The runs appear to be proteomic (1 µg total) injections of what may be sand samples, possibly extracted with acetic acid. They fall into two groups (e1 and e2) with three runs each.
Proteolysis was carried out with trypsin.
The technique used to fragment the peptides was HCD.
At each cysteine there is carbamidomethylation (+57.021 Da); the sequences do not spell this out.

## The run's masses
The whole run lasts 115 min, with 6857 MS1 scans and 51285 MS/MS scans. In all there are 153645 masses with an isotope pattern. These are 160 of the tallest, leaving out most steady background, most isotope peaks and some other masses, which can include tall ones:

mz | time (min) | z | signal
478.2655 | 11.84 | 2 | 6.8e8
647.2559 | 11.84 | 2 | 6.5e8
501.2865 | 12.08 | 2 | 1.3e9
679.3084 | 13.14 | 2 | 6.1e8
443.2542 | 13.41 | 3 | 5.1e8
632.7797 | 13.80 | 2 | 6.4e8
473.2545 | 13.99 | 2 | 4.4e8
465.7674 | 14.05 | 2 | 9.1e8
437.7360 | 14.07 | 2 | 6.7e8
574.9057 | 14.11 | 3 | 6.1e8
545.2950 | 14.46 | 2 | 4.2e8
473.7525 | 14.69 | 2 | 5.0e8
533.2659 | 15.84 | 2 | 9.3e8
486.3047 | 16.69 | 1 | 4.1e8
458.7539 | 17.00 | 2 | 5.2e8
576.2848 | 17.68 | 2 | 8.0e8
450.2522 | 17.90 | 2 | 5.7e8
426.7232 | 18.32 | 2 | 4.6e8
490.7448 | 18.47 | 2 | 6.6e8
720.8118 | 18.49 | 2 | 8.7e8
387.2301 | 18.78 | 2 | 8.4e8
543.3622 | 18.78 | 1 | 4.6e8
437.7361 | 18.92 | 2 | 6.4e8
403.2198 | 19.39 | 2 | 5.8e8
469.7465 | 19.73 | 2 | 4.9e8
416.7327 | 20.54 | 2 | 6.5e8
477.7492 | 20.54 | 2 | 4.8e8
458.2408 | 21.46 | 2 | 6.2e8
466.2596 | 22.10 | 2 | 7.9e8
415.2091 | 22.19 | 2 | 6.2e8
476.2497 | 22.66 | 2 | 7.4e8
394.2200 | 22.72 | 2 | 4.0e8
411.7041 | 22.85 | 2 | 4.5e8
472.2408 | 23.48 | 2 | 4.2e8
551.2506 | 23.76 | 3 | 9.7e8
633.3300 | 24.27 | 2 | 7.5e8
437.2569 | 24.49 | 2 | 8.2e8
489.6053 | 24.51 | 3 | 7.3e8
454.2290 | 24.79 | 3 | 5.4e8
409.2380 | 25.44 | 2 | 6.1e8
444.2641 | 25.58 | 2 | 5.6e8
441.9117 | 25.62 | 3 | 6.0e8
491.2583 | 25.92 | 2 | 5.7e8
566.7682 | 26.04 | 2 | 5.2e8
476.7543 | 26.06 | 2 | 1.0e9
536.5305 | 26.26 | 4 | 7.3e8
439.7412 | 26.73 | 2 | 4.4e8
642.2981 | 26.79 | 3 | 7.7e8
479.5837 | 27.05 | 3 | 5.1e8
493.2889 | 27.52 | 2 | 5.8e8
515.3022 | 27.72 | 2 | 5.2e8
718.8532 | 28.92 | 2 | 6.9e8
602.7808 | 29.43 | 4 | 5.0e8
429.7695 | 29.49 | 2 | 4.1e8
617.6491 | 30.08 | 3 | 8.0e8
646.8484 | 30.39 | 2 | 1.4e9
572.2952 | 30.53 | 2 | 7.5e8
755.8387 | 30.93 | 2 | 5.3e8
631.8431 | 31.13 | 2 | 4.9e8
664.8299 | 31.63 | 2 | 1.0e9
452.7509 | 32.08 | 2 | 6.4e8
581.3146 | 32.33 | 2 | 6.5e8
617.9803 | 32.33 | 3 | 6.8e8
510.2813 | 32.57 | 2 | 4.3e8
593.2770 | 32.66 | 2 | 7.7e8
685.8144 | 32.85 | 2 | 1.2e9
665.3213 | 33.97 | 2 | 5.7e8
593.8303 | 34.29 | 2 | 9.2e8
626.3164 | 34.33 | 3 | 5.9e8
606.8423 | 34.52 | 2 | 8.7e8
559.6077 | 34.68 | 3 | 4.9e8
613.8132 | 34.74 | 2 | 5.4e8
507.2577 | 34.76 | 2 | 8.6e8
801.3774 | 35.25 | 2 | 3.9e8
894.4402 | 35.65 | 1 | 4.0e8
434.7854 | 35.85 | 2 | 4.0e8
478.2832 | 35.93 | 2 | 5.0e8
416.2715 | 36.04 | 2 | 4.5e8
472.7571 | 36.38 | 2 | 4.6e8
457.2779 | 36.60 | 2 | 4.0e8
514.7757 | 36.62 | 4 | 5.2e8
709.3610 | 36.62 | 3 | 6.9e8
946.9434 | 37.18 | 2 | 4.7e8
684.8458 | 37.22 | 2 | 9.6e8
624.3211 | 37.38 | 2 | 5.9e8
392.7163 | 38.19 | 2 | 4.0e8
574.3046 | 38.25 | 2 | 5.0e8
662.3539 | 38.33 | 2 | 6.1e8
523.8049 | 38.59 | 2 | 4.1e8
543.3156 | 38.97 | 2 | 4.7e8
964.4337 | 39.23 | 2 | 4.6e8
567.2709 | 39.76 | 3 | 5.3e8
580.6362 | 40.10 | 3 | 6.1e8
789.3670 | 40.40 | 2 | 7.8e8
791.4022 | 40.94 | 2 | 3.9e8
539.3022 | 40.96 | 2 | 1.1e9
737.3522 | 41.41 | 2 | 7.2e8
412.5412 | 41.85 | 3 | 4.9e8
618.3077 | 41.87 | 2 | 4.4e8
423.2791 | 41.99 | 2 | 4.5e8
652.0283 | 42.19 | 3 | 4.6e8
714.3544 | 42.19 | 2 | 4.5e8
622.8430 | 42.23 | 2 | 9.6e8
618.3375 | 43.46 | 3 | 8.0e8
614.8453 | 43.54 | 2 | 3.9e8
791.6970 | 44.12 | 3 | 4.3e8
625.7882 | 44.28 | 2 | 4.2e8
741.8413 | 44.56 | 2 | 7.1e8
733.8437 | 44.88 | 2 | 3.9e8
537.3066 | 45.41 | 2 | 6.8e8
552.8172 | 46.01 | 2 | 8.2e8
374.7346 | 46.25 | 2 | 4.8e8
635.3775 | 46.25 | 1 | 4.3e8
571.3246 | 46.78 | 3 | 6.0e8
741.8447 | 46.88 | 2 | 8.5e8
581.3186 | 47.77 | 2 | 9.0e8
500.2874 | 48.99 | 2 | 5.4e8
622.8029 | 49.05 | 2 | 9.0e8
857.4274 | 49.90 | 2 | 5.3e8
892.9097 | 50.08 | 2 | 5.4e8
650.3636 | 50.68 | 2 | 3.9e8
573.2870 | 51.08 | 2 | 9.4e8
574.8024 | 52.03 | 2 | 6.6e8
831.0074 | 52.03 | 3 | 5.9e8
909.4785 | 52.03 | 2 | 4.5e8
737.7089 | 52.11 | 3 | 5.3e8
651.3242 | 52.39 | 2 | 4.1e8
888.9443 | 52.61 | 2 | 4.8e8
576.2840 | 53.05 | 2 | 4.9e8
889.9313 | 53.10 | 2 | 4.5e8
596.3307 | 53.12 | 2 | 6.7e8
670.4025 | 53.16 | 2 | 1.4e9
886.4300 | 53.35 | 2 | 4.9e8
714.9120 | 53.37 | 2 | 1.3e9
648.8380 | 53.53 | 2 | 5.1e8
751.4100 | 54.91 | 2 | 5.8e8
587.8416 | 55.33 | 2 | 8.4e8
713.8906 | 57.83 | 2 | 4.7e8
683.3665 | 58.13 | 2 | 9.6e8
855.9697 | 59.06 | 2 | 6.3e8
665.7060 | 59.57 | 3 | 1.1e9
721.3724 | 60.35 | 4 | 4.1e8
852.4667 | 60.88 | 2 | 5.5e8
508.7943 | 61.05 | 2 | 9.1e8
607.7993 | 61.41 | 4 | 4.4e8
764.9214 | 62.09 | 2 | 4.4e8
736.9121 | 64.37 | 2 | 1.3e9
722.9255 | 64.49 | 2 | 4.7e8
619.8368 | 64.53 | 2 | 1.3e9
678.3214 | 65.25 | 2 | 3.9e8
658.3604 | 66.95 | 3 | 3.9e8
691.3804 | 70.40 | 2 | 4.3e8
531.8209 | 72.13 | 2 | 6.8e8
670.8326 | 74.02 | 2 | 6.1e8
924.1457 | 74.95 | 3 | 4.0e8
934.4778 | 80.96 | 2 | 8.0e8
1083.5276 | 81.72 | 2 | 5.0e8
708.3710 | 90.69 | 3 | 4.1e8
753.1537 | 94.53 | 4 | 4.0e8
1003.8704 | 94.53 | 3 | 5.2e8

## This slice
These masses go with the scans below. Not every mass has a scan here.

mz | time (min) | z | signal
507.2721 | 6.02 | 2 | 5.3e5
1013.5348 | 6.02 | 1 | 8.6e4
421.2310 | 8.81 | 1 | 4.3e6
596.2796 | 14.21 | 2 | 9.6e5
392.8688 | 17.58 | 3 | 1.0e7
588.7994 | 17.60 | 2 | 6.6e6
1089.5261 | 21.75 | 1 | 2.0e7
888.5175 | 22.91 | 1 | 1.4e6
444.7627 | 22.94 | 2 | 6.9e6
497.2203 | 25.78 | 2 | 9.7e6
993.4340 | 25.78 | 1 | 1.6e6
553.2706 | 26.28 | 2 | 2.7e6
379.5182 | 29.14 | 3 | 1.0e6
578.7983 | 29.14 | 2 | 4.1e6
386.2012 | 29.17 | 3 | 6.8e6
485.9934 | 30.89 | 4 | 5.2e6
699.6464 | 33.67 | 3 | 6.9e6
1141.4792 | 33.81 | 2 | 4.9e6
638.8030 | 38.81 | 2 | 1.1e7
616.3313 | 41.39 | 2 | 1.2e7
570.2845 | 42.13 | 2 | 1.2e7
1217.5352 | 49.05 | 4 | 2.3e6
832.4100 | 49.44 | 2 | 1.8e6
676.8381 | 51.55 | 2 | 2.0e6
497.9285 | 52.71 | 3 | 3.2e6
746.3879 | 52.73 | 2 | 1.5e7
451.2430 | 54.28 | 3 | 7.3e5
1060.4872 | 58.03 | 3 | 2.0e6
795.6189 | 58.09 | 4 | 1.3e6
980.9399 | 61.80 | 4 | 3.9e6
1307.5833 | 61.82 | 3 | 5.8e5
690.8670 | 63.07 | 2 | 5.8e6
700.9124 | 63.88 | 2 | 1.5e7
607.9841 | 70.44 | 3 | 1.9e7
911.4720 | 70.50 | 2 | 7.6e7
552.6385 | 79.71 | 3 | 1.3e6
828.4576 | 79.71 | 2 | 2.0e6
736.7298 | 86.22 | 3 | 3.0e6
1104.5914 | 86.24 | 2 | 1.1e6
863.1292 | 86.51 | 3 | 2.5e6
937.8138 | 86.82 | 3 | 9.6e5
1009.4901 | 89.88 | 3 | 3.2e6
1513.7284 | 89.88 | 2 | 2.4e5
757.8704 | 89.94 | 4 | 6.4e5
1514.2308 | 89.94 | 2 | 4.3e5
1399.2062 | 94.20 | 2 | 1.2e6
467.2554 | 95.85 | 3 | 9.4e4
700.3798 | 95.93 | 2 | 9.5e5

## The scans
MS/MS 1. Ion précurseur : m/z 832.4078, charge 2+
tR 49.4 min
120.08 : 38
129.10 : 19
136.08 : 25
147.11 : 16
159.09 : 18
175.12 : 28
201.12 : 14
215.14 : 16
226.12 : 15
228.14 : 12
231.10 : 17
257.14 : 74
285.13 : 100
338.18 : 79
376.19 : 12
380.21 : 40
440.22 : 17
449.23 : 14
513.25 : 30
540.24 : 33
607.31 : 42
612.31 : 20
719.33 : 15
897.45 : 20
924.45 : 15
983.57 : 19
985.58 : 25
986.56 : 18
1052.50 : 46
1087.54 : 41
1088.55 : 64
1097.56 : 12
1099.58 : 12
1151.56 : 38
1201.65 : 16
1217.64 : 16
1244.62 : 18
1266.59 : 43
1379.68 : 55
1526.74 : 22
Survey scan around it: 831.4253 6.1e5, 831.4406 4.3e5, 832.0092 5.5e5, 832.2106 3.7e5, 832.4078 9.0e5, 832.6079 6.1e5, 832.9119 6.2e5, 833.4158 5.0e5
Peak labels: 120.08 (Imm-F), 136.08 (Imm-Y), 175.12 (y1), 228.14 (VGA internal), 257.14 (a2), 285.13 (b2), 338.18 (y2), 380.21 (b3-H2O), 513.25 (b4), 540.24 (y4), 612.31 (b5), 924.45 (y8), 1052.50 (y10), 1151.56 (y11), 1266.59 (y12), 1379.68 (y13), 1526.74 (y14)
Peptide call: HFIDVGAGVIDSDYR (confidence 0.99)

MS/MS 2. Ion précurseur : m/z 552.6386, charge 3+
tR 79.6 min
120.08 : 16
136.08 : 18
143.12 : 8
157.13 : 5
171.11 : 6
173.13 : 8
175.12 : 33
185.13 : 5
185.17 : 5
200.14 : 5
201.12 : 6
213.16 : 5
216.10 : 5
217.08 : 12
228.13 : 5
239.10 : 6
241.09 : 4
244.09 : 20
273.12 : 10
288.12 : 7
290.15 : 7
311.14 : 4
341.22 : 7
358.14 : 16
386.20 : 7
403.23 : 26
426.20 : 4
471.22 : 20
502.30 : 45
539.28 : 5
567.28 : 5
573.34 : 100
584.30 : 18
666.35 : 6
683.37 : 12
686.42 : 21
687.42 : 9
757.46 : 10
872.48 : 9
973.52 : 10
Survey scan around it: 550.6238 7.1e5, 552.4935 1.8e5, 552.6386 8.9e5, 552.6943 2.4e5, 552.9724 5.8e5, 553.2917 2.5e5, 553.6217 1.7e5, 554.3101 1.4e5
Peak labels: 143.12 (AV-CO internal), 157.13 (AI-CO internal), 171.11 (AV internal), 173.13 (VT-CO internal), 175.12 (y1), 185.13 (AI internal), 185.17 (LV-CO internal), 200.14 (NL-CO internal), 201.12 (VT internal), 213.16 (LV internal), 216.10 (a2), 217.08 (TD internal), 228.13 (NL internal), 244.09 (b2), 273.12 (y2-NH3), 288.12 (TDA internal), 290.15 (y2), 341.22 (NLL internal), 358.14 (b3), 386.20 (y3-NH3), 403.23 (y3), 471.22 (b4), 502.30 (y4), 567.28 (b5-NH3), 573.34 (y5), 584.30 (b5), 666.35 (b6-NH3), 683.37 (b6), 686.42 (y6), 757.46 (y7), 872.48 (y8)
Peptide call: NENLLVTDAIAVLDR (confidence 0.99)

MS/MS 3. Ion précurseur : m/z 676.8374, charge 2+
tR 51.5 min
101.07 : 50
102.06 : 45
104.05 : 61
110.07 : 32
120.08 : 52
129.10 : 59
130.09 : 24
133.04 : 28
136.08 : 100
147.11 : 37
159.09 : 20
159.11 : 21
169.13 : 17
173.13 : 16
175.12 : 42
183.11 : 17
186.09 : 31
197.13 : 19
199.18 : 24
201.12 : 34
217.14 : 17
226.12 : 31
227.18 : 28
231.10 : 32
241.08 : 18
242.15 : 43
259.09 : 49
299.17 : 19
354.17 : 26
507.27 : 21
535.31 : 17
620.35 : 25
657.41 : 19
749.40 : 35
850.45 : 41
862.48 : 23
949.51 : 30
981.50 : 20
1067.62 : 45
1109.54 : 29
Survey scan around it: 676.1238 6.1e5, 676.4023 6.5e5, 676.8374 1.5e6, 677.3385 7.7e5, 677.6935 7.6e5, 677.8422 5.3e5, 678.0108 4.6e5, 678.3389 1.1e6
Peak labels: 102.06 (a1), 104.05 (Imm-M), 129.10 (y1-H2O), 130.09 (y1-NH3), 147.11 (y1), 231.10 (a2), 241.08 (b2-H2O), 259.09 (b2), 354.17 (b3-H2O), 535.31 (y5), 850.45 (y8), 981.50 (y9)
Peptide call: EELMSDISSITK (confidence 0.90)

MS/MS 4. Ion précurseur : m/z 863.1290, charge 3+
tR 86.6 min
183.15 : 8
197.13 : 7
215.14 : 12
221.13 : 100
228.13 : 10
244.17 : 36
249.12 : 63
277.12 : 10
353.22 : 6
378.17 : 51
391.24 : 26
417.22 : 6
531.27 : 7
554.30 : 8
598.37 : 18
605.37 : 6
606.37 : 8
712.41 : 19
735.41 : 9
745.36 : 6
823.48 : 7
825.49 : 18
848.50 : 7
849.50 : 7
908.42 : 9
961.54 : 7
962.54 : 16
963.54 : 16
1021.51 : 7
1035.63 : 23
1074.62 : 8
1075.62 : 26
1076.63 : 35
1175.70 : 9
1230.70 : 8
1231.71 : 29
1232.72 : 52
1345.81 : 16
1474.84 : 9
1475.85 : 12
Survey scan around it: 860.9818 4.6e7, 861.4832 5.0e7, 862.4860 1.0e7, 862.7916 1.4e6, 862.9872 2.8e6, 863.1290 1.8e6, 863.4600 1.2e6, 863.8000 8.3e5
Peak labels: 598.37 (y5), 712.41 (y6), 825.49 (y7), 1035.63 (y9)
Peptide call: FGNSLLVQDVEAYDPILNPVLNR isolated at M+1 (confidence 0.60)

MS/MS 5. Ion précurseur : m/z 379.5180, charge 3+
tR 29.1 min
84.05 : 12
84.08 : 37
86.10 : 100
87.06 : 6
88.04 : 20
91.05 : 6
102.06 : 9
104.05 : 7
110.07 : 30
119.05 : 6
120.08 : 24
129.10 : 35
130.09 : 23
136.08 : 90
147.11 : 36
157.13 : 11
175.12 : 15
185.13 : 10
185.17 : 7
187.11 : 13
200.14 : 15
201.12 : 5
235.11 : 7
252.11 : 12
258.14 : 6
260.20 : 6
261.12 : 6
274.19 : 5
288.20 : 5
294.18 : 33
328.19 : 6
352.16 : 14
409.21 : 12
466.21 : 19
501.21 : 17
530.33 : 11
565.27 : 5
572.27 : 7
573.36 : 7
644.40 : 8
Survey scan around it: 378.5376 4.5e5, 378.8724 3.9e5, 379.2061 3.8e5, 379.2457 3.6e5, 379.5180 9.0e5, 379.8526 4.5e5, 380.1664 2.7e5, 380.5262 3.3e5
Peak labels: 84.08 (Imm-K-NH3), 87.06 (Imm-N), 88.04 (a1), 110.07 (Imm-H), 120.08 (Imm-F), 129.10 (y1-H2O), 130.09 (y1-NH3), 136.08 (Imm-Y), 147.11 (y1), 187.11 (a2), 252.11 (HN internal), 294.18 (y2), 352.16 (b3), 409.21 (y3), 466.21 (b4), 565.27 (b5), 572.27 (y4)
Peptide call: DVHNVYDFK (confidence 0.99)

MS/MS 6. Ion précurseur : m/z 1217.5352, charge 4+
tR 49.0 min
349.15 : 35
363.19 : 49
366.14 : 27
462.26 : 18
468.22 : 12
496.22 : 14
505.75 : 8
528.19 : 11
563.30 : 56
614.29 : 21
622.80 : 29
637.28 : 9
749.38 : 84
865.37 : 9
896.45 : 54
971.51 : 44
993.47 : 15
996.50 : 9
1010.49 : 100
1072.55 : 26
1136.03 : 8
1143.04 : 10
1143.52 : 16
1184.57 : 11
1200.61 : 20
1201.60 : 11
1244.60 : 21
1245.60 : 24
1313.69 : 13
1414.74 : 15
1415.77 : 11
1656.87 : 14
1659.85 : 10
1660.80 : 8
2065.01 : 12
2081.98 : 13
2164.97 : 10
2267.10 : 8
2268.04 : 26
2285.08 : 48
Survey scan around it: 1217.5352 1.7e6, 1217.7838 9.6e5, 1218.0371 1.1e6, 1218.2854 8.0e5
Peak labels: none made
Peptide call: no peptide assigned

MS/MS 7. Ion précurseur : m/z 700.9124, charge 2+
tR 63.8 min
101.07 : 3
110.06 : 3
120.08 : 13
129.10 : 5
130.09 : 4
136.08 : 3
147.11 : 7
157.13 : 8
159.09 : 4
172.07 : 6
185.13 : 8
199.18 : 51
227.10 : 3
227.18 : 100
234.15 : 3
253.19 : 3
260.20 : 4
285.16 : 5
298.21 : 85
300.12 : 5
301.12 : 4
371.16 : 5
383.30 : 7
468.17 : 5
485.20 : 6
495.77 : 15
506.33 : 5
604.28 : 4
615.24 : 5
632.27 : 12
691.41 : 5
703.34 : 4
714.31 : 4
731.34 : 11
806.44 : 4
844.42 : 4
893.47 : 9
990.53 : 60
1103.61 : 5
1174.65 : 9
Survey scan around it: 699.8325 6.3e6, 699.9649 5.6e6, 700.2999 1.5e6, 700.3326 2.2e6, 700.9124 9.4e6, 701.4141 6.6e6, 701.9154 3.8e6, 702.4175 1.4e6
Peak labels: 120.08 (Imm-F), 129.10 (y1-H2O), 130.09 (y1-NH3), 147.11 (y1), 157.13 (LA-CO internal), 185.13 (LA internal), 199.18 (a2), 227.18 (b2), 260.20 (y2), 298.21 (b3), 300.12 (PSD internal), 301.12 (DAN internal), 371.16 (PSDA internal), 485.20 (PSDAN internal), 495.77 (y9 2+), 506.33 (y4), 632.27 (PSDANF internal), 691.41 (y6), 806.44 (y7), 893.47 (y8), 990.53 (y9), 1103.61 (y10), 1174.65 (y11)
Peptide call: LLALPSDANFVLK (confidence 0.99)

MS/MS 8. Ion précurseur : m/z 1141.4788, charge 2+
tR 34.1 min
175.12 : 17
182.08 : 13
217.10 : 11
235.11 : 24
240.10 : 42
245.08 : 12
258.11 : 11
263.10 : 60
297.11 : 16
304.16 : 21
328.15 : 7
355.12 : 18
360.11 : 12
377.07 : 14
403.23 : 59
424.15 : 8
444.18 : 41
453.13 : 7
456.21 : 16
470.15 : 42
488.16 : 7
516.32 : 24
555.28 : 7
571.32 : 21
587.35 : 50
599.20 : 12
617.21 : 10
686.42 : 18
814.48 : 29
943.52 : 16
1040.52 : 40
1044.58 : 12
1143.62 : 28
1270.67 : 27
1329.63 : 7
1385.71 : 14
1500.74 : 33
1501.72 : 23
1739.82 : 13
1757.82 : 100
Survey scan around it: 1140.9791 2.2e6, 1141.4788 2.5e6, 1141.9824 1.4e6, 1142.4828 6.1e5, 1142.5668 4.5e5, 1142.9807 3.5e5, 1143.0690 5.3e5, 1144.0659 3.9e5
Peak labels: none made
Peptide call: no reliable match

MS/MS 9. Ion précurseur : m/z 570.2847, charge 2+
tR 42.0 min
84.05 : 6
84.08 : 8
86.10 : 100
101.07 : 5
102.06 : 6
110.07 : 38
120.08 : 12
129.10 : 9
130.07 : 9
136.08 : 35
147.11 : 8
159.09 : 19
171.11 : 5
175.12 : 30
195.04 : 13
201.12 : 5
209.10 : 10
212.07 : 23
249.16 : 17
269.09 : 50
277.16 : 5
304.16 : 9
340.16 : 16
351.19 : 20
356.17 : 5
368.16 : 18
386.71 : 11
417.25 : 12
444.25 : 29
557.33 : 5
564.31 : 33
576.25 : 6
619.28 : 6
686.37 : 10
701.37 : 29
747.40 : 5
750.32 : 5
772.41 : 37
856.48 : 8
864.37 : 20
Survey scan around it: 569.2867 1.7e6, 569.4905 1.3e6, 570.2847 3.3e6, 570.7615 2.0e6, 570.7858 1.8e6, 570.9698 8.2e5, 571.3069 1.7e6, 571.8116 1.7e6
Peak labels: 84.05 (Imm-E-H2O), 86.10 (Imm-L/I), 102.06 (Imm-E), 110.07 (Imm-H), 120.08 (Imm-F), 171.11 (VA internal), 175.12 (y1), 195.04 (b2-NH3), 209.10 (AH internal), 212.07 (b2), 269.09 (b3), 304.16 (y2), 340.16 (a4), 351.19 (y5 2+), 356.17 (AHF internal), 368.16 (b4), 386.71 (y6 2+), 417.25 (y3), 564.31 (y4), 576.25 (b6), 701.37 (y5), 772.41 (y6)
Peptide call: N(-nh3)NGVAHFLER (confidence 0.35); or NN(-nh3)GVAHFLER (confidence 0.35)
These differ only in where the modification sits.

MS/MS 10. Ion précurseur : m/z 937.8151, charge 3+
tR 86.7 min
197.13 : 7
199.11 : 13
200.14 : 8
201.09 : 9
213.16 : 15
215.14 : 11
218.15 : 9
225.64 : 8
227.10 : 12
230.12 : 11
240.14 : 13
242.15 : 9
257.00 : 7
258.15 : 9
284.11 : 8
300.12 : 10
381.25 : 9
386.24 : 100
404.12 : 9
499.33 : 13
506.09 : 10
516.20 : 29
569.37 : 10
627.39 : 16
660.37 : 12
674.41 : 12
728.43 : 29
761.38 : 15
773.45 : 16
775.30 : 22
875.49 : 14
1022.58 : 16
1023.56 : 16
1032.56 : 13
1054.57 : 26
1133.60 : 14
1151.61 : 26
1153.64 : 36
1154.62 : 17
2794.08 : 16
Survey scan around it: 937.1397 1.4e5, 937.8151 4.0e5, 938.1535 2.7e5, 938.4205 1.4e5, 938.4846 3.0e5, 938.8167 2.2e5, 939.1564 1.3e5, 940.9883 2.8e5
Peak labels: 200.14 (y2-H2O), 213.16 (b2), 218.15 (y2), 230.12 (TQ internal), 240.14 (PAA internal), 300.12 (PSD internal), 386.24 (y4), 499.33 (y5), 516.20 (PSDTD internal), 569.37 (b6), 627.39 (y6), 728.43 (y7), 773.45 (b8), 875.49 (y8), 1022.58 (y9), 1054.57 (b11-H2O), 1133.60 (y10-H2O), 1151.61 (y10)
Peptide call: LVTALAGFPSDTDMQIEFFTQLPAAK (confidence 0.90)

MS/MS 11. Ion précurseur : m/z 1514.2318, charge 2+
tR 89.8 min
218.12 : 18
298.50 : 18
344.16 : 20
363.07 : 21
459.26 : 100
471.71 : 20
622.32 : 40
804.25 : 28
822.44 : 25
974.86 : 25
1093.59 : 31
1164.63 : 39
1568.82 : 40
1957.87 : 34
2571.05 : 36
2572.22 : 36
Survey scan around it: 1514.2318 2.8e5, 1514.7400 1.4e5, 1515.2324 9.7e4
Peak labels: 459.26 (y4), 622.32 (y5), 822.44 (y7), 1093.59 (y10), 1164.63 (y11), 1568.82 (y15)
Peptide call: AINSAPSDGGCDDVVFSAVASALSLYPTNK isolated at M+1 (confidence 0.60)

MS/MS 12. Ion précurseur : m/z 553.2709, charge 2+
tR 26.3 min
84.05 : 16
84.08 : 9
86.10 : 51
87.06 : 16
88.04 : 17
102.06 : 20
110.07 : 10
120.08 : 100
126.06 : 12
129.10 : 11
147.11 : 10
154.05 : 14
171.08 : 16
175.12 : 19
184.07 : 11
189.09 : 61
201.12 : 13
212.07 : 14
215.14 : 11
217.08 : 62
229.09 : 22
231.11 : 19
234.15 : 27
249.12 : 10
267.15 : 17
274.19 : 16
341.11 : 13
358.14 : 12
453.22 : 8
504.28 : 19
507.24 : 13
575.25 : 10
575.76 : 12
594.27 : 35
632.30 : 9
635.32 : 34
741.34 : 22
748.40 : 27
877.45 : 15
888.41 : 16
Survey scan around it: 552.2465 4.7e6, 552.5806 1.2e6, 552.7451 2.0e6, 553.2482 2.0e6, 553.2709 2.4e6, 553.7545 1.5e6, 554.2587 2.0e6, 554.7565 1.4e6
Peak labels: 84.05 (Imm-E-H2O), 86.10 (Imm-L/I), 87.06 (a1), 102.06 (Imm-E), 175.12 (y1), 212.07 (b2-NH3), 229.09 (b2), 274.19 (y2), 341.11 (b3-NH3), 358.14 (b3), 504.28 (y4), 635.32 (y5), 748.40 (y6), 877.45 (y7)
Peptide call: NNELMTEVR (confidence 0.99)
Looks chimeric with: SEFFSSADSK/2 at m/z 552.75, with 147.11 (y1), 217.08 (b2), 234.15 (y2), 507.24 (y5), 594.27 (y6), 741.34 (y7), 888.41 (y8)

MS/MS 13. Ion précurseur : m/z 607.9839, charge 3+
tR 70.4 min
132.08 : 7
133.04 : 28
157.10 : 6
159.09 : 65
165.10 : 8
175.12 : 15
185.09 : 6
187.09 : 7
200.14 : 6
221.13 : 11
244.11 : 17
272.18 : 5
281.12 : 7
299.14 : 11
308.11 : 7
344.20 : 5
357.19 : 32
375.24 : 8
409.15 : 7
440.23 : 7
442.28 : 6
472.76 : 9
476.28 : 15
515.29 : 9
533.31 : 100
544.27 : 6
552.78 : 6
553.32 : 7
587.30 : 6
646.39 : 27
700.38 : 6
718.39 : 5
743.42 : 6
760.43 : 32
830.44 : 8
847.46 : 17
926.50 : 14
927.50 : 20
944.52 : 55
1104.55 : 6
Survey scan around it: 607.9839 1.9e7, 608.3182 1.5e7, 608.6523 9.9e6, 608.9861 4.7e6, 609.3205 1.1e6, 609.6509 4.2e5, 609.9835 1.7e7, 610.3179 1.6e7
Peak labels: 133.04 (Imm-C(cam)), 157.10 (PS-CO internal), 159.09 (Imm-W), 175.12 (y1), 185.09 (PS internal), 244.11 (GW internal), 281.12 (PSN-H2O internal), 299.14 (PSN internal), 308.11 (FC internal), 357.19 (b3), 375.24 (y3), 409.15 (TFC internal), 472.76 (y9 2+), 476.28 (y4), 515.29 (y5-H2O), 533.31 (y5), 544.27 (y10-NH3 2+), 552.78 (y10 2+), 553.32 (b5-H2O), 646.39 (y6), 700.38 (b6-H2O), 718.39 (b6), 760.43 (y7), 830.44 (y8-NH3), 847.46 (y8), 926.50 (y9-H2O), 927.50 (y9-NH3), 944.52 (y9), 1104.55 (y10)
Peptide call: LGWLTFCPSNLGTTVR (confidence 0.99)

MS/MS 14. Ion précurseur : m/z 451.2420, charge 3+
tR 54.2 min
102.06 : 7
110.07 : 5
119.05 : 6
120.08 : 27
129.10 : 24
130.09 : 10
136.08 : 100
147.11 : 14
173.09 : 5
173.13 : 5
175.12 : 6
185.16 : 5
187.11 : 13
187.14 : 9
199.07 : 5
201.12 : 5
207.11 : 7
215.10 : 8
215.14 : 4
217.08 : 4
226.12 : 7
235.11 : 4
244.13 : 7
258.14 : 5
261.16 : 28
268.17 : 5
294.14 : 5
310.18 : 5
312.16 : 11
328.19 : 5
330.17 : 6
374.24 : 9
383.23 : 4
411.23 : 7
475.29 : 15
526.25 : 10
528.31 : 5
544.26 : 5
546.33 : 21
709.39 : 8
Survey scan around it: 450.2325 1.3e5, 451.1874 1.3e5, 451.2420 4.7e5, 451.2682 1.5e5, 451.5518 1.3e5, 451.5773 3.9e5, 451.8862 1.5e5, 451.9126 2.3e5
Peak labels: 102.06 (a1), 129.10 (y1-H2O), 130.09 (y1-NH3), 136.08 (Imm-Y), 147.11 (y1), 173.09 (AT internal), 173.13 (SI-CO internal), 187.11 (VD-CO internal), 187.14 (TI-CO internal), 199.07 (b2-H2O), 201.12 (SI internal), 207.11 (YA-CO internal), 215.10 (VD internal), 215.14 (TI internal), 217.08 (b2), 235.11 (YA internal), 244.13 (y2-NH3), 261.16 (y2), 312.16 (b3-H2O), 328.19 (IVD internal), 330.17 (b3), 374.24 (y3), 411.23 (b4-H2O), 475.29 (y4), 526.25 (b5-H2O), 528.31 (y5-H2O), 544.26 (b5), 546.33 (y5), 709.39 (y6)
Peptide call: ESIVDVYATINK (confidence 0.99)

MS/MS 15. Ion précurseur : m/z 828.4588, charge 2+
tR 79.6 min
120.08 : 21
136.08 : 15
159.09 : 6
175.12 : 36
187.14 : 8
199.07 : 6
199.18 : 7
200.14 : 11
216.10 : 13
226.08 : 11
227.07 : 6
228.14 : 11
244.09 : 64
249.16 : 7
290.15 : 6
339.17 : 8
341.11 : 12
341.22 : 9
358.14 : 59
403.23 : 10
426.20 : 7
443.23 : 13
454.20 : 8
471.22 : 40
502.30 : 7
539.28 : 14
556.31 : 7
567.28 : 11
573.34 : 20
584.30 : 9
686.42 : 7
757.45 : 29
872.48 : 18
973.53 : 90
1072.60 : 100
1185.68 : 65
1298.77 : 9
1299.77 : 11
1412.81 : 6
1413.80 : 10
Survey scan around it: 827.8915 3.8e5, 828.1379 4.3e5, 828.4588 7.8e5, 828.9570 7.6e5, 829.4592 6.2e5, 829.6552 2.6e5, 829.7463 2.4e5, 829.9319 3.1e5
The same neutral mass as scan 2, at another charge and at about the same time. Recurring here: that scan's y1, y2, y3, y4, y5, y6, y7 and y8.
Peak labels: 175.12 (y1), 200.14 (NL-CO internal), 216.10 (a2), 226.08 (b2-H2O), 227.07 (b2-NH3), 228.14 (NL internal), 244.09 (b2), 290.15 (y2), 341.11 (b3-NH3), 341.22 (NLL internal), 358.14 (b3), 403.23 (y3), 443.23 (a4), 454.20 (b4-NH3), 471.22 (b4), 502.30 (y4), 556.31 (y5-NH3), 567.28 (b5-NH3), 573.34 (y5), 584.30 (b5), 686.42 (y6), 757.45 (y7), 872.48 (y8), 973.53 (y9), 1072.60 (y10), 1185.68 (y11), 1298.77 (y12), 1299.77 (y12 13C), 1412.81 (y13)
Peptide call: NENLLVTDAIAVLDR (confidence 0.90)

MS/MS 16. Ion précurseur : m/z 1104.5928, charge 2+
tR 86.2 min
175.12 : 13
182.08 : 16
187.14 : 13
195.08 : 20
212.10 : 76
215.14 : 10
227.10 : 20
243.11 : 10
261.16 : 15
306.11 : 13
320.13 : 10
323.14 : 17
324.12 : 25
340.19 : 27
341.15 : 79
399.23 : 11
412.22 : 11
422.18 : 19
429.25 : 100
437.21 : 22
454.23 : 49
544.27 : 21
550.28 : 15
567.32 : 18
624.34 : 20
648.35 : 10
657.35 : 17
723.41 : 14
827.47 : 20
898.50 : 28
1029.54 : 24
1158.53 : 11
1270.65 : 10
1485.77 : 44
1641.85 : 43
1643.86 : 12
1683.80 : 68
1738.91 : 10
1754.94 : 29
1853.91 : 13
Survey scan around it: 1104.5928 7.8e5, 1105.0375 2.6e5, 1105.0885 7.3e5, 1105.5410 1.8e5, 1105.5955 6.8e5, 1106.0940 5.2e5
Peak labels: 195.08 (b2-NH3), 212.10 (b2), 227.10 (PE internal), 243.11 (NQ internal), 261.16 (y2), 323.14 (b3-H2O), 324.12 (b3-NH3), 340.19 (PEI internal), 341.15 (b3), 399.23 (GLLD internal), 412.22 (y4-NH3), 429.25 (y4), 437.21 (b4-NH3), 454.23 (b4), 544.27 (y5), 550.28 (b5-NH3), 567.32 (b5), 624.34 (b6), 657.35 (y6), 723.41 (b7), 827.47 (y8), 898.50 (y9), 1029.54 (y10), 1485.77 (y14), 1641.85 (y16), 1754.94 (y17)
Peptide call: NPEILGVTNQLMAGLLDPANK (confidence 0.99)

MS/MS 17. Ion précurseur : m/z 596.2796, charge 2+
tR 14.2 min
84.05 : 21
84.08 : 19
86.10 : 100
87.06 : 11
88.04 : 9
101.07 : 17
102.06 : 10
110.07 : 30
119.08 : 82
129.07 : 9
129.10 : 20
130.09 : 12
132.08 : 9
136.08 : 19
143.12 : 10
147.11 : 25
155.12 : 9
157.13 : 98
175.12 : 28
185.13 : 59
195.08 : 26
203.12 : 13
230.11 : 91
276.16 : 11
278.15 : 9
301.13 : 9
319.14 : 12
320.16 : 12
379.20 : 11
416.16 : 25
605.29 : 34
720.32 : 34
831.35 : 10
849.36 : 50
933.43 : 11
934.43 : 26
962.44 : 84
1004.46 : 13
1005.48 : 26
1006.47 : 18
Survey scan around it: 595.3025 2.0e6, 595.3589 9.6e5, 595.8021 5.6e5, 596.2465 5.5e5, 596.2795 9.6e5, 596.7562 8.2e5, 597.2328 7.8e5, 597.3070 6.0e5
Peak labels: 84.05 (Imm-E-H2O), 86.10 (Imm-L/I), 88.04 (Imm-D), 101.07 (Imm-Q), 102.06 (Imm-E), 175.12 (y1), 230.11 (b2), 605.29 (y5), 720.32 (y6), 831.35 (y7-H2O), 849.36 (y7), 962.44 (y8)
Peptide call: TQLEDTEAER (confidence 0.99)

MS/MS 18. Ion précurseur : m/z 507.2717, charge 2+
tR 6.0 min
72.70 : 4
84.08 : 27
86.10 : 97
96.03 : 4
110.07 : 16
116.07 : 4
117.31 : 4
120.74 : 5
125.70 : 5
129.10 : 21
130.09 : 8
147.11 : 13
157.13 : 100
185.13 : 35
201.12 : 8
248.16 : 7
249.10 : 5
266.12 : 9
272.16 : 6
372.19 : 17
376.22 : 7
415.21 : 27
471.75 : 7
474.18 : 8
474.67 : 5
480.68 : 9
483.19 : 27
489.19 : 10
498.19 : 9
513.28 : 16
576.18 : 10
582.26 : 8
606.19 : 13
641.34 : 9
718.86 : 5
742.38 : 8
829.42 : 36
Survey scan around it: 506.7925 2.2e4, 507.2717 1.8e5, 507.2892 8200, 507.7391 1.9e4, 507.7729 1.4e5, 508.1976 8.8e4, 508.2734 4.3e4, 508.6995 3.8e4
Peak labels: 84.08 (Imm-K-NH3), 86.10 (Imm-L/I), 110.07 (Imm-H), 129.10 (y1-H2O), 130.09 (y1-NH3), 147.11 (y1), 157.13 (a2), 185.13 (b2), 201.12 (LS internal), 248.16 (y2), 266.12 (QH internal), 272.16 (b3), 376.22 (y3), 415.21 (y7 2+), 471.75 (y8 2+), 513.28 (y4), 641.34 (y5), 742.38 (y6), 829.42 (y7)
Peptide call: ALSTQHQTK (confidence 0.99)

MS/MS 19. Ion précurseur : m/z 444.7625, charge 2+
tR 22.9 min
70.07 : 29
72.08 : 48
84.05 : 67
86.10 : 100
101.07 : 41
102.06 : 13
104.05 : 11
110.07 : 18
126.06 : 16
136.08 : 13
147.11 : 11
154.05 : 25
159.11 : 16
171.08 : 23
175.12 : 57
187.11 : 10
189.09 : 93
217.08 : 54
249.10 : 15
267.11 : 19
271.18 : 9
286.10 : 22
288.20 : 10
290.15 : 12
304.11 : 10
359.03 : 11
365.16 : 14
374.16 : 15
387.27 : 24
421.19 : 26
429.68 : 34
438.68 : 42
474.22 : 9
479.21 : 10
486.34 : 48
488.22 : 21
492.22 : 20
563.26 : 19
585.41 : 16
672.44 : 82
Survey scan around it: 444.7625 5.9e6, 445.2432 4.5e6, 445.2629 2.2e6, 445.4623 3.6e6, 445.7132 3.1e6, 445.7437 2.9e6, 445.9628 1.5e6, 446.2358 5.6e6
Peak labels: 72.08 (Imm-V), 84.05 (Imm-E-H2O), 86.10 (Imm-L/I), 102.06 (Imm-E), 159.11 (SV-CO internal), 175.12 (y1), 187.11 (SV internal), 189.09 (a2), 217.08 (b2), 271.18 (y2-NH3), 286.10 (b3-H2O), 288.20 (y2), 304.11 (b3), 387.27 (y3), 486.34 (y4), 585.41 (y5), 672.44 (y6)
Peptide call: SESVVVIR (confidence 0.99)

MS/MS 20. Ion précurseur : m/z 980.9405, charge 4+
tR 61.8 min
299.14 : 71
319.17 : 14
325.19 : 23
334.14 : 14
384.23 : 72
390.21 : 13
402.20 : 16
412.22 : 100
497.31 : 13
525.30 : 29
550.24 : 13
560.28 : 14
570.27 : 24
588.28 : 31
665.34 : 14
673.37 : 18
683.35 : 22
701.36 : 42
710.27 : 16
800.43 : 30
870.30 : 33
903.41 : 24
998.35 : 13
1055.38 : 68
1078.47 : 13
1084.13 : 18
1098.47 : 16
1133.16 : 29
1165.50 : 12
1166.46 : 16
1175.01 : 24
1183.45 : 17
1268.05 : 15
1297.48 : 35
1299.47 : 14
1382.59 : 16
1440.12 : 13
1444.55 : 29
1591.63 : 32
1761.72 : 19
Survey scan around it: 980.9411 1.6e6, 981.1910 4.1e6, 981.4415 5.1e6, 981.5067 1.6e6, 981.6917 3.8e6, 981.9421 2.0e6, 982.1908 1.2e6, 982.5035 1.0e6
Peak labels: 299.14 (b3), 319.17 (y3), 325.19 (PNI internal), 334.14 (FAD internal), 384.23 (a4), 390.21 (y4), 412.22 (b4), 497.31 (a5), 525.30 (b5), 550.24 (y5), 710.27 (y6), 870.30 (y7), 998.35 (y8), 1055.38 (y9), 1166.46 (y20-NH3 2+), 1175.01 (y20 2+), 1183.45 (y10), 1268.05 (y22 2+), 1297.48 (y11), 1382.59 (y24 2+), 1444.55 (y12), 1591.63 (y13), 1761.72 (y15)
Peptide call: SPNIIFADADLNDSVHQANHGLFFNQGQCCCAGSR (confidence 0.99)

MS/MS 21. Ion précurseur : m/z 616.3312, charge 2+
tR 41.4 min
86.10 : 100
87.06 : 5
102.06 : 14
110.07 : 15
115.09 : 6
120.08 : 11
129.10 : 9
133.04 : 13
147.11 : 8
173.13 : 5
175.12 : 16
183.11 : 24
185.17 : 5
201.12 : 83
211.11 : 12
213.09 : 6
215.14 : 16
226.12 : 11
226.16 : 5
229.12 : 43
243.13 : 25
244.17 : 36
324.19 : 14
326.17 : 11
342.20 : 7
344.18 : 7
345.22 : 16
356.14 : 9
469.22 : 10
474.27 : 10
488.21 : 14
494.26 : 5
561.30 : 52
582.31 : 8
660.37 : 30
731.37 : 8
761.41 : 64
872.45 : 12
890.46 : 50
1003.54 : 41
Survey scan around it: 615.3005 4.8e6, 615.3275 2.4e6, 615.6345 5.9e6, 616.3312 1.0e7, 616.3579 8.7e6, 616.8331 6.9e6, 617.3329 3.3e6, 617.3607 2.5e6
Peak labels: 86.10 (Imm-L/I), 102.06 (a1), 175.12 (y1), 201.12 (a2), 211.11 (b2-H2O), 215.14 (LE-CO internal), 229.12 (b2), 243.13 (LE internal), 324.19 (b3-H2O), 326.17 (LET-H2O internal), 342.20 (b3), 344.18 (LET internal), 345.22 (y3), 474.27 (y4), 561.30 (y5), 660.37 (y6), 761.41 (y7), 872.45 (y8-H2O), 890.46 (y8), 1003.54 (y9)
Peptide call: EVLETVSEGLR (confidence 0.99)

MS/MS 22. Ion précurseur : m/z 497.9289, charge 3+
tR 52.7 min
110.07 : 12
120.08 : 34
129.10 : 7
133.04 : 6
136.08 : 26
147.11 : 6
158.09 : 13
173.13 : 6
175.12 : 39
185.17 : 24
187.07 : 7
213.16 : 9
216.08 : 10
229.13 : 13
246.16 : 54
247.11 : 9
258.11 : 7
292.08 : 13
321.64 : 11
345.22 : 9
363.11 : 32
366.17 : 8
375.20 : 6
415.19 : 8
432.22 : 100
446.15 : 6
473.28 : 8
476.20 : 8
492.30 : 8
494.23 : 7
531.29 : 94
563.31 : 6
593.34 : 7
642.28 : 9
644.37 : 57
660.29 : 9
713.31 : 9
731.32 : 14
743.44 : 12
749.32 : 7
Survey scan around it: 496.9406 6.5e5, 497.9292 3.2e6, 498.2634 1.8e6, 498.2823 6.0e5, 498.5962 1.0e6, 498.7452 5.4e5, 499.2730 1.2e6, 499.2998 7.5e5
Peak labels: 133.04 (a1), 158.09 (y1-NH3), 175.12 (y1), 185.17 (VL-CO internal), 187.07 (GE internal), 213.16 (VL internal), 229.13 (y2-NH3), 246.16 (y2), 258.11 (GEA internal), 292.08 (b2), 363.11 (b3), 375.20 (y3), 415.19 (y4-NH3), 432.22 (y4), 476.20 (b4), 531.29 (y5), 644.37 (y6), 660.29 (b6-H2O), 731.32 (b7-H2O), 743.44 (y7)
Peptide call: CMALTTAVLVGEAR (confidence 0.99)

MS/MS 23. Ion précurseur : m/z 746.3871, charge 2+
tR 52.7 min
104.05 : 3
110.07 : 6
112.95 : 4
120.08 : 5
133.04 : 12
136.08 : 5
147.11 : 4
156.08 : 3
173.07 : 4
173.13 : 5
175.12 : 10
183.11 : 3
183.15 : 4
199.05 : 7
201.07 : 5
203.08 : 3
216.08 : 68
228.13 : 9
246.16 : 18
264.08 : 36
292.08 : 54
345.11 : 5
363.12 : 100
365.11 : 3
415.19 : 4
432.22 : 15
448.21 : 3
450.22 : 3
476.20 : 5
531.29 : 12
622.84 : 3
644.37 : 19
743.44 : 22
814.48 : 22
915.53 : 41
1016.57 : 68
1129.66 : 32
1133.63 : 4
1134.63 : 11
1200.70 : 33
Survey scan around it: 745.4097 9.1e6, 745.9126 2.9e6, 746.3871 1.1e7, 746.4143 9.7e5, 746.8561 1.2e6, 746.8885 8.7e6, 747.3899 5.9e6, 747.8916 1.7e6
Same neutral mass as scan 22, at another charge and at about the same time. Shared peaks include that scan's b3, b4, y1, y2, y4, y5, y6 and y7.
Peak labels: 104.05 (Imm-M), 133.04 (a1), 175.12 (y1), 203.08 (MA internal), 246.16 (y2), 264.08 (a2), 292.08 (b2), 345.11 (b3-H2O), 363.12 (b3), 415.19 (y4-NH3), 432.22 (y4), 448.21 (a4), 476.20 (b4), 531.29 (y5), 644.37 (y6), 743.44 (y7), 814.48 (y8), 915.53 (y9), 1016.57 (y10), 1129.66 (y11), 1200.70 (y12)
Peptide call: CMALTTAVLVGEAR (confidence 0.99)

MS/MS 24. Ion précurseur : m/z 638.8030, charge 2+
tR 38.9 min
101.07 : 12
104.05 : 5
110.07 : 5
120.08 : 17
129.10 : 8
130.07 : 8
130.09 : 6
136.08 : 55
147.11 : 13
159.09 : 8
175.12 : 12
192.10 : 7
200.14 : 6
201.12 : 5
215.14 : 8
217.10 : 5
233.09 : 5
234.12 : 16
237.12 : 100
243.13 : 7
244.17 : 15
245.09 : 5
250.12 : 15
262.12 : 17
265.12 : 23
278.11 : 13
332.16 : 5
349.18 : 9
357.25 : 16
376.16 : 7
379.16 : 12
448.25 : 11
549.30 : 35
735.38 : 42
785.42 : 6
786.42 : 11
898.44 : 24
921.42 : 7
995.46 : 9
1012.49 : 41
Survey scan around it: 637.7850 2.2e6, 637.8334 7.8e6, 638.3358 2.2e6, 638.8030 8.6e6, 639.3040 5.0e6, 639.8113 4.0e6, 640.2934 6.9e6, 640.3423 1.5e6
Peak labels: 136.08 (Imm-Y), 159.09 (Imm-W), 175.12 (y1), 201.12 (TV internal), 237.12 (a2), 250.12 (YN-CO internal), 265.12 (b2), 278.11 (YN internal), 332.16 (y3-NH3), 349.18 (y3), 379.16 (b3), 448.25 (y4), 549.30 (y5), 735.38 (y6), 898.44 (y7), 995.46 (y8-NH3), 1012.49 (y8)
Peptide call: TYNYWTVSSR (confidence 0.99)

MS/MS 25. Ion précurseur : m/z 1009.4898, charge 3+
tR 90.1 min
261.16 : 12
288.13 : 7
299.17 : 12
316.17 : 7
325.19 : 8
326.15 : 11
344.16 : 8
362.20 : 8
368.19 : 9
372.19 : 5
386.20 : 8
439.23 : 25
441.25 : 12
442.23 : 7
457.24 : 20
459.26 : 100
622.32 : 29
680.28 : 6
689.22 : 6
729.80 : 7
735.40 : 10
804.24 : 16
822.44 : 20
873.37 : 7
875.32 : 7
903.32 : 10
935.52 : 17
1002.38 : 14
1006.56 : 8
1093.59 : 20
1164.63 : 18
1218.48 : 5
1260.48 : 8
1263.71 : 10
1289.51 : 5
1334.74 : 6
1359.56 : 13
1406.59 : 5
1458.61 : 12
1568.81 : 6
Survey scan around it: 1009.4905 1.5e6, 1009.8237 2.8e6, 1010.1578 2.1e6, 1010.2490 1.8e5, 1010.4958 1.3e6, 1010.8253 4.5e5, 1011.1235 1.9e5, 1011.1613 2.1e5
Peak labels: 261.16 (y2), 299.17 (b3), 362.20 (y3), 368.19 (b4-H2O), 386.20 (b4), 439.23 (b5-H2O), 441.25 (y4-H2O), 442.23 (y4-NH3), 457.24 (b5), 459.26 (y4), 622.32 (y5), 735.40 (y6), 822.44 (y7), 935.52 (y8), 1006.56 (y9), 1093.59 (y10), 1164.63 (y11), 1260.48 (b13), 1263.71 (y12), 1334.74 (y13), 1359.56 (b14), 1458.61 (b15)
Peptide call: AINSAPSDGGCDDVVFSAVASALSLYPTNK (confidence 0.99)

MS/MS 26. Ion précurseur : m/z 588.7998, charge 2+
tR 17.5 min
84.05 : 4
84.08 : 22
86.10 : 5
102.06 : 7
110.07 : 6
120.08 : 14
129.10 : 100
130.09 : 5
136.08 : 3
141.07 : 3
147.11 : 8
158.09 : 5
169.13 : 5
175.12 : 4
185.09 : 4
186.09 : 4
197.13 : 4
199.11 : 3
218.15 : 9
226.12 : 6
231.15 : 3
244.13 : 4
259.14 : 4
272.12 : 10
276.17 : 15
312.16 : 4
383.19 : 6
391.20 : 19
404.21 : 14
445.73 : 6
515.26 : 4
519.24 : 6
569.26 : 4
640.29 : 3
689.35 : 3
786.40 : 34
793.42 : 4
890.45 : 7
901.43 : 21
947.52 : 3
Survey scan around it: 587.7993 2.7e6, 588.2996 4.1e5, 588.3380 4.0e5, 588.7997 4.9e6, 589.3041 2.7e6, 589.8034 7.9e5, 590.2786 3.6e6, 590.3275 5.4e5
Peak labels: 84.05 (Imm-E-H2O), 84.08 (Imm-K-NH3), 102.06 (Imm-E), 120.08 (Imm-F), 129.10 (y1-H2O), 130.09 (y1-NH3), 147.11 (y1), 218.15 (y2), 259.14 (b2-NH3), 276.17 (b2), 312.16 (DPV internal), 383.19 (DPVA internal), 391.20 (b3), 404.21 (y4), 515.26 (y10 2+), 519.24 (y5), 569.26 (PVADGE internal), 689.35 (y7), 786.40 (y8), 901.43 (y9)
Peptide call: FKDPVADGEAK (confidence 0.99)

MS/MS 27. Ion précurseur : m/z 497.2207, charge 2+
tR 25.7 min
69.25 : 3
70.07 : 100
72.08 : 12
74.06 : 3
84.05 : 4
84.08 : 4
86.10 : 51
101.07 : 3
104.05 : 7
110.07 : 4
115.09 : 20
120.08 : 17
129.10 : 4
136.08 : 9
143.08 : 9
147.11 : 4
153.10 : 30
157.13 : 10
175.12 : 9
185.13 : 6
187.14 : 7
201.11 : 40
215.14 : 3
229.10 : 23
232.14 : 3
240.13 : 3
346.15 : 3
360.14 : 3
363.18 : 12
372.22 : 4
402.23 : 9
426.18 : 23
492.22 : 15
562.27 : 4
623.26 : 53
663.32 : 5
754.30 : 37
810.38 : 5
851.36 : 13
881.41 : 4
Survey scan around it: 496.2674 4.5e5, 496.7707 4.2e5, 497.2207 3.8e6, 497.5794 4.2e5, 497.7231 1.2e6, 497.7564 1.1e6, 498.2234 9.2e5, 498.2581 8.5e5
Peak labels: 70.07 (Imm-P), 84.05 (Imm-E-H2O), 104.05 (Imm-M), 115.09 (a2), 143.08 (b2), 175.12 (y1), 201.11 (PM-CO internal), 229.10 (PM internal), 232.14 (y2), 240.13 (b3), 346.15 (y3-NH3), 360.14 (PMM internal), 363.18 (y3), 426.18 (y7 2+), 492.22 (y4), 623.26 (y5), 754.30 (y6), 851.36 (y7)
Peptide call: AAPMMEMGR (confidence 0.99)

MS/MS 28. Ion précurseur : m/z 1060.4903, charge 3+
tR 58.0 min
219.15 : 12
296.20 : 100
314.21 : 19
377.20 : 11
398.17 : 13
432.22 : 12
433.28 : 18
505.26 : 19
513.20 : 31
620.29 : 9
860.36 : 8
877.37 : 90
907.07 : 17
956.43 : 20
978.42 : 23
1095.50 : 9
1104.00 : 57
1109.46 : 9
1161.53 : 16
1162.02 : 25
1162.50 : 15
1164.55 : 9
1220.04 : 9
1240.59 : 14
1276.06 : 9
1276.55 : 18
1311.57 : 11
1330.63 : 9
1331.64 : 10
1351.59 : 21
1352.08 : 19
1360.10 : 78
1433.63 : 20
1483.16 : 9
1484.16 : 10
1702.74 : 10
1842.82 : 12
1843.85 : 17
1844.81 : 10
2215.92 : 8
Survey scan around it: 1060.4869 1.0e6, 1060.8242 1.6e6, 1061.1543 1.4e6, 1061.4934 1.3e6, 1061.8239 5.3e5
Peak labels: 296.20 (b3-H2O), 314.21 (b3), 377.20 (y3), 398.17 (PAND internal), 505.26 (y4), 513.20 (PANDD internal), 620.29 (y5), 877.37 (y7), 956.43 (b9-NH3), 978.42 (y8), 1095.50 (y18-NH3 2+), 1104.00 (y18 2+), 1109.46 (y9), 1161.53 (y19 2+), 1162.02 (y19 2+ 13C), 1276.06 (y21 2+), 1311.57 (y22 2+), 1351.59 (y23-NH3 2+), 1360.10 (y23 2+), 1433.63 (y24 2+), 1483.16 (y25 2+)
Peptide call: ITVFPANDDPLNRVEQCTMTPCDQTEK (confidence 0.99)

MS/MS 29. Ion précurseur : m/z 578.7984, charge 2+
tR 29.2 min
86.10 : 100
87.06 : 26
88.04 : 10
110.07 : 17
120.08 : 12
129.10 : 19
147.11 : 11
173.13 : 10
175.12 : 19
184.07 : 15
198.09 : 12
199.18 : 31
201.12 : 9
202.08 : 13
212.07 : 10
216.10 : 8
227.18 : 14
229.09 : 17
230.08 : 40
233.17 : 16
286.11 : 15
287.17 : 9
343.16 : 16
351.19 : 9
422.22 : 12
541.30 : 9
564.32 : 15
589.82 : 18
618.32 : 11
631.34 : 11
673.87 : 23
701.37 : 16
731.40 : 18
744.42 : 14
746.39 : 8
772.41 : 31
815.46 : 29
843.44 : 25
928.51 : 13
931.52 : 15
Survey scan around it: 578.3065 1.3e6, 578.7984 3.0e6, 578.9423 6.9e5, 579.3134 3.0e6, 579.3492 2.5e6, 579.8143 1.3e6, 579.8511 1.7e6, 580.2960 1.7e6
Peak labels: 86.10 (Imm-L/I), 87.06 (a1), 110.07 (Imm-H), 120.08 (Imm-F), 175.12 (y1), 212.07 (b2-NH3), 229.09 (b2), 286.11 (b3), 351.19 (y5 2+), 564.32 (y4), 701.37 (y5), 772.41 (y6), 928.51 (y8)
Peptide call: NNGVAHFLER (confidence 0.99)
Looks chimeric with: NDIAINEQLK/2 at m/z 579.32, with 147.11 (y1), 230.08 (b2), 343.16 (b3), 631.34 (y5), 744.42 (y6), 815.46 (y7)

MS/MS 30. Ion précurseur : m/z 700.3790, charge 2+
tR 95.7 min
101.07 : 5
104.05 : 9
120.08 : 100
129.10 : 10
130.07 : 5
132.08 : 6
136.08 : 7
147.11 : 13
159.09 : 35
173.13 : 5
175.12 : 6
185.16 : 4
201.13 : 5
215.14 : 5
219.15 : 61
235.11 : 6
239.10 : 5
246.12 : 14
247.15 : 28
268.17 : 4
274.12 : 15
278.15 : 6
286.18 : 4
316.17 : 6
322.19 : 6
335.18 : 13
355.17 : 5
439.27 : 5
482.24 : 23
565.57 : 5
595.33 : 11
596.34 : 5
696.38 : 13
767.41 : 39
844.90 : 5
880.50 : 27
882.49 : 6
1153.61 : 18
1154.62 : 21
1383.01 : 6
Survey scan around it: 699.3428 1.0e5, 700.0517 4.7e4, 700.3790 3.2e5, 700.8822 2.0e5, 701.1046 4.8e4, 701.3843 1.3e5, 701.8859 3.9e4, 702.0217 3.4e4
Peak labels: 104.05 (Imm-M), 120.08 (Imm-F), 129.10 (y1-H2O), 147.11 (y1), 159.09 (Imm-W), 215.14 (TL internal), 219.15 (a2), 235.11 (FS internal), 246.12 (SW-CO internal), 247.15 (b2), 268.17 (LAT-H2O internal), 274.12 (SW internal), 278.15 (y2), 286.18 (LAT internal), 316.17 (b3-H2O), 335.18 (y3), 482.24 (y4), 595.33 (y5), 696.38 (y6), 767.41 (y7), 880.50 (y8), 1153.61 (y10), 1154.62 (y10 13C)
Peptide call: VFSWLATLFGMK (confidence 0.99)

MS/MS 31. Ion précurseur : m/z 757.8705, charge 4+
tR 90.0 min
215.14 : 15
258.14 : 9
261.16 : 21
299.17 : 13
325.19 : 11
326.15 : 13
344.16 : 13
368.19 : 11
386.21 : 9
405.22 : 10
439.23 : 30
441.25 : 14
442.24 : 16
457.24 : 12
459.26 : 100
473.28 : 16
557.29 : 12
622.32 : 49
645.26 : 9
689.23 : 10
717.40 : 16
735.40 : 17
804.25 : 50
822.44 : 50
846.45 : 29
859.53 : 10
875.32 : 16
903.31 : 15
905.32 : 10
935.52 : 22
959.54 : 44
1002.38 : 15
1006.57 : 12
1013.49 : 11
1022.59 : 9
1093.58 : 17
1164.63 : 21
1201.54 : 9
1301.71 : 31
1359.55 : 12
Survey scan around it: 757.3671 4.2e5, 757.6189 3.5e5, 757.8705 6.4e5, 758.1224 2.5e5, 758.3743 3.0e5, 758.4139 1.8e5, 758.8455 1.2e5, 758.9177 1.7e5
Peak labels: 258.14 (SAV internal), 261.16 (y2), 299.17 (b3), 368.19 (b4-H2O), 386.21 (b4), 405.22 (VFSA internal), 439.23 (b5-H2O), 441.25 (y4-H2O), 442.24 (y4-NH3), 457.24 (b5), 459.26 (y4), 622.32 (y5), 717.40 (y6-H2O), 735.40 (y6), 822.44 (y7), 935.52 (y8), 1006.57 (y9), 1093.58 (y10), 1164.63 (y11), 1359.55 (b14)
Peptide call: AINSAPSDGGCDDVVFSAVASALSLYPTNK isolated at M+2 (confidence 0.90)

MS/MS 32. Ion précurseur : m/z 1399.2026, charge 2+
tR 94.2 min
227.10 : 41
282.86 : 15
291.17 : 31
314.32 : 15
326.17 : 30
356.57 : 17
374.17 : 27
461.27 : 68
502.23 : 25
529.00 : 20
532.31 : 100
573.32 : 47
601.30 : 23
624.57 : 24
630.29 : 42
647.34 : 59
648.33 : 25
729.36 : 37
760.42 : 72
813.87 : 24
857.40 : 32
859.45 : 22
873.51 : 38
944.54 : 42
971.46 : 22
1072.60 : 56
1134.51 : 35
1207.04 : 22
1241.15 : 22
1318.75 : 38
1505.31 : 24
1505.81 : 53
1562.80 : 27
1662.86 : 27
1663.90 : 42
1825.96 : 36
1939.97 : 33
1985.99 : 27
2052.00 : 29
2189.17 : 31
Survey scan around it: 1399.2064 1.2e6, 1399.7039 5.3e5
Peak labels: 227.10 (PE internal), 291.17 (y3), 326.17 (b3), 461.27 (y5), 502.23 (PEFQ internal), 532.31 (y6), 601.30 (b5), 630.29 (PEFQQ internal), 647.34 (y7), 729.36 (b6), 760.42 (y8), 857.40 (b7), 873.51 (y9), 944.54 (y10), 971.46 (b8), 1072.60 (y11), 1134.51 (b9), 1318.75 (y13), 1662.86 (y16), 1825.96 (y17), 1939.97 (y18)
Peptide call: VPEFQQQNYTENFVQAILDAGLGSK isolated at M+1 (confidence 0.98)

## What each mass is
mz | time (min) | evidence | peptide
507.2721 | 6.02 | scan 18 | ALSTQHQTK
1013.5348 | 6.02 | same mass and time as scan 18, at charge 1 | ALSTQHQTK
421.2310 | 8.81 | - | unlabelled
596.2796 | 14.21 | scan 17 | TQLEDTEAER
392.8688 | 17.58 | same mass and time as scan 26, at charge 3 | FKDPVADGEAK
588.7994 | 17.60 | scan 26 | FKDPVADGEAK
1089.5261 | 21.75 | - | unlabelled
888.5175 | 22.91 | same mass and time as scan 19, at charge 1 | SESVVVIR
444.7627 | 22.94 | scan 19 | SESVVVIR
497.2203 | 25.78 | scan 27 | AAPMMEMGR
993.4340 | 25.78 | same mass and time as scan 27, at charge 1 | AAPMMEMGR
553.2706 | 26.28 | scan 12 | NNELMTEVR
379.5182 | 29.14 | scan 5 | DVHNVYDFK
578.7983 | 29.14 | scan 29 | NNGVAHFLER
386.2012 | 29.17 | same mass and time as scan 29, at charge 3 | NNGVAHFLER
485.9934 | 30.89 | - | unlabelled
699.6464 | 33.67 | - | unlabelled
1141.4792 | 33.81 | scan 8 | unlabelled
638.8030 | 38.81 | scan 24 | TYNYWTVSSR
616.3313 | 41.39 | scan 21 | EVLETVSEGLR
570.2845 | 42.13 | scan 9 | N(-nh3)NGVAHFLER (only a guess)
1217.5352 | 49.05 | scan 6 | unlabelled
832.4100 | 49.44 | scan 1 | HFIDVGAGVIDSDYR
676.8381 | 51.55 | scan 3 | EELMSDISSITK
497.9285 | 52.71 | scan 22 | CMALTTAVLVGEAR
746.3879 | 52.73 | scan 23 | CMALTTAVLVGEAR
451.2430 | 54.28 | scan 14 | ESIVDVYATINK
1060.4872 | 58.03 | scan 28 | ITVFPANDDPLNRVEQCTMTPCDQTEK
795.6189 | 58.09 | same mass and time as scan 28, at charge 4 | ITVFPANDDPLNRVEQCTMTPCDQTEK
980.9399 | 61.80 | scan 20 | SPNIIFADADLNDSVHQANHGLFFNQGQCCCAGSR
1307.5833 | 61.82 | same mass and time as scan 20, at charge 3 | SPNIIFADADLNDSVHQANHGLFFNQGQCCCAGSR
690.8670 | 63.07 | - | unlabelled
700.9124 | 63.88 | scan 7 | LLALPSDANFVLK
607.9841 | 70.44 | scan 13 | LGWLTFCPSNLGTTVR
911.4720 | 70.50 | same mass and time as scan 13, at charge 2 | LGWLTFCPSNLGTTVR
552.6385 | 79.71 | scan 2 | NENLLVTDAIAVLDR
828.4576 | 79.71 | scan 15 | NENLLVTDAIAVLDR
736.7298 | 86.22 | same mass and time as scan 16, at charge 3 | NPEILGVTNQLMAGLLDPANK
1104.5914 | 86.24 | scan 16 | NPEILGVTNQLMAGLLDPANK
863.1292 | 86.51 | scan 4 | FGNSLLVQDVEAYDPILNPVLNR isolated at M+1 (uncertain)
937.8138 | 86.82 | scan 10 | LVTALAGFPSDTDMQIEFFTQLPAAK
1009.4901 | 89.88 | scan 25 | AINSAPSDGGCDDVVFSAVASALSLYPTNK
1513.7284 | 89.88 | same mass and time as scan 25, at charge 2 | AINSAPSDGGCDDVVFSAVASALSLYPTNK
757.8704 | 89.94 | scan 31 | AINSAPSDGGCDDVVFSAVASALSLYPTNK isolated at M+2
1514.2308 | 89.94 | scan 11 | AINSAPSDGGCDDVVFSAVASALSLYPTNK isolated at M+1 (uncertain)
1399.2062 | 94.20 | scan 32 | VPEFQQQNYTENFVQAILDAGLGSK isolated at M+1
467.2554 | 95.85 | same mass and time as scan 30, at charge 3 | VFSWLATLFGMK
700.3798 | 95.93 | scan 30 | VFSWLATLFGMK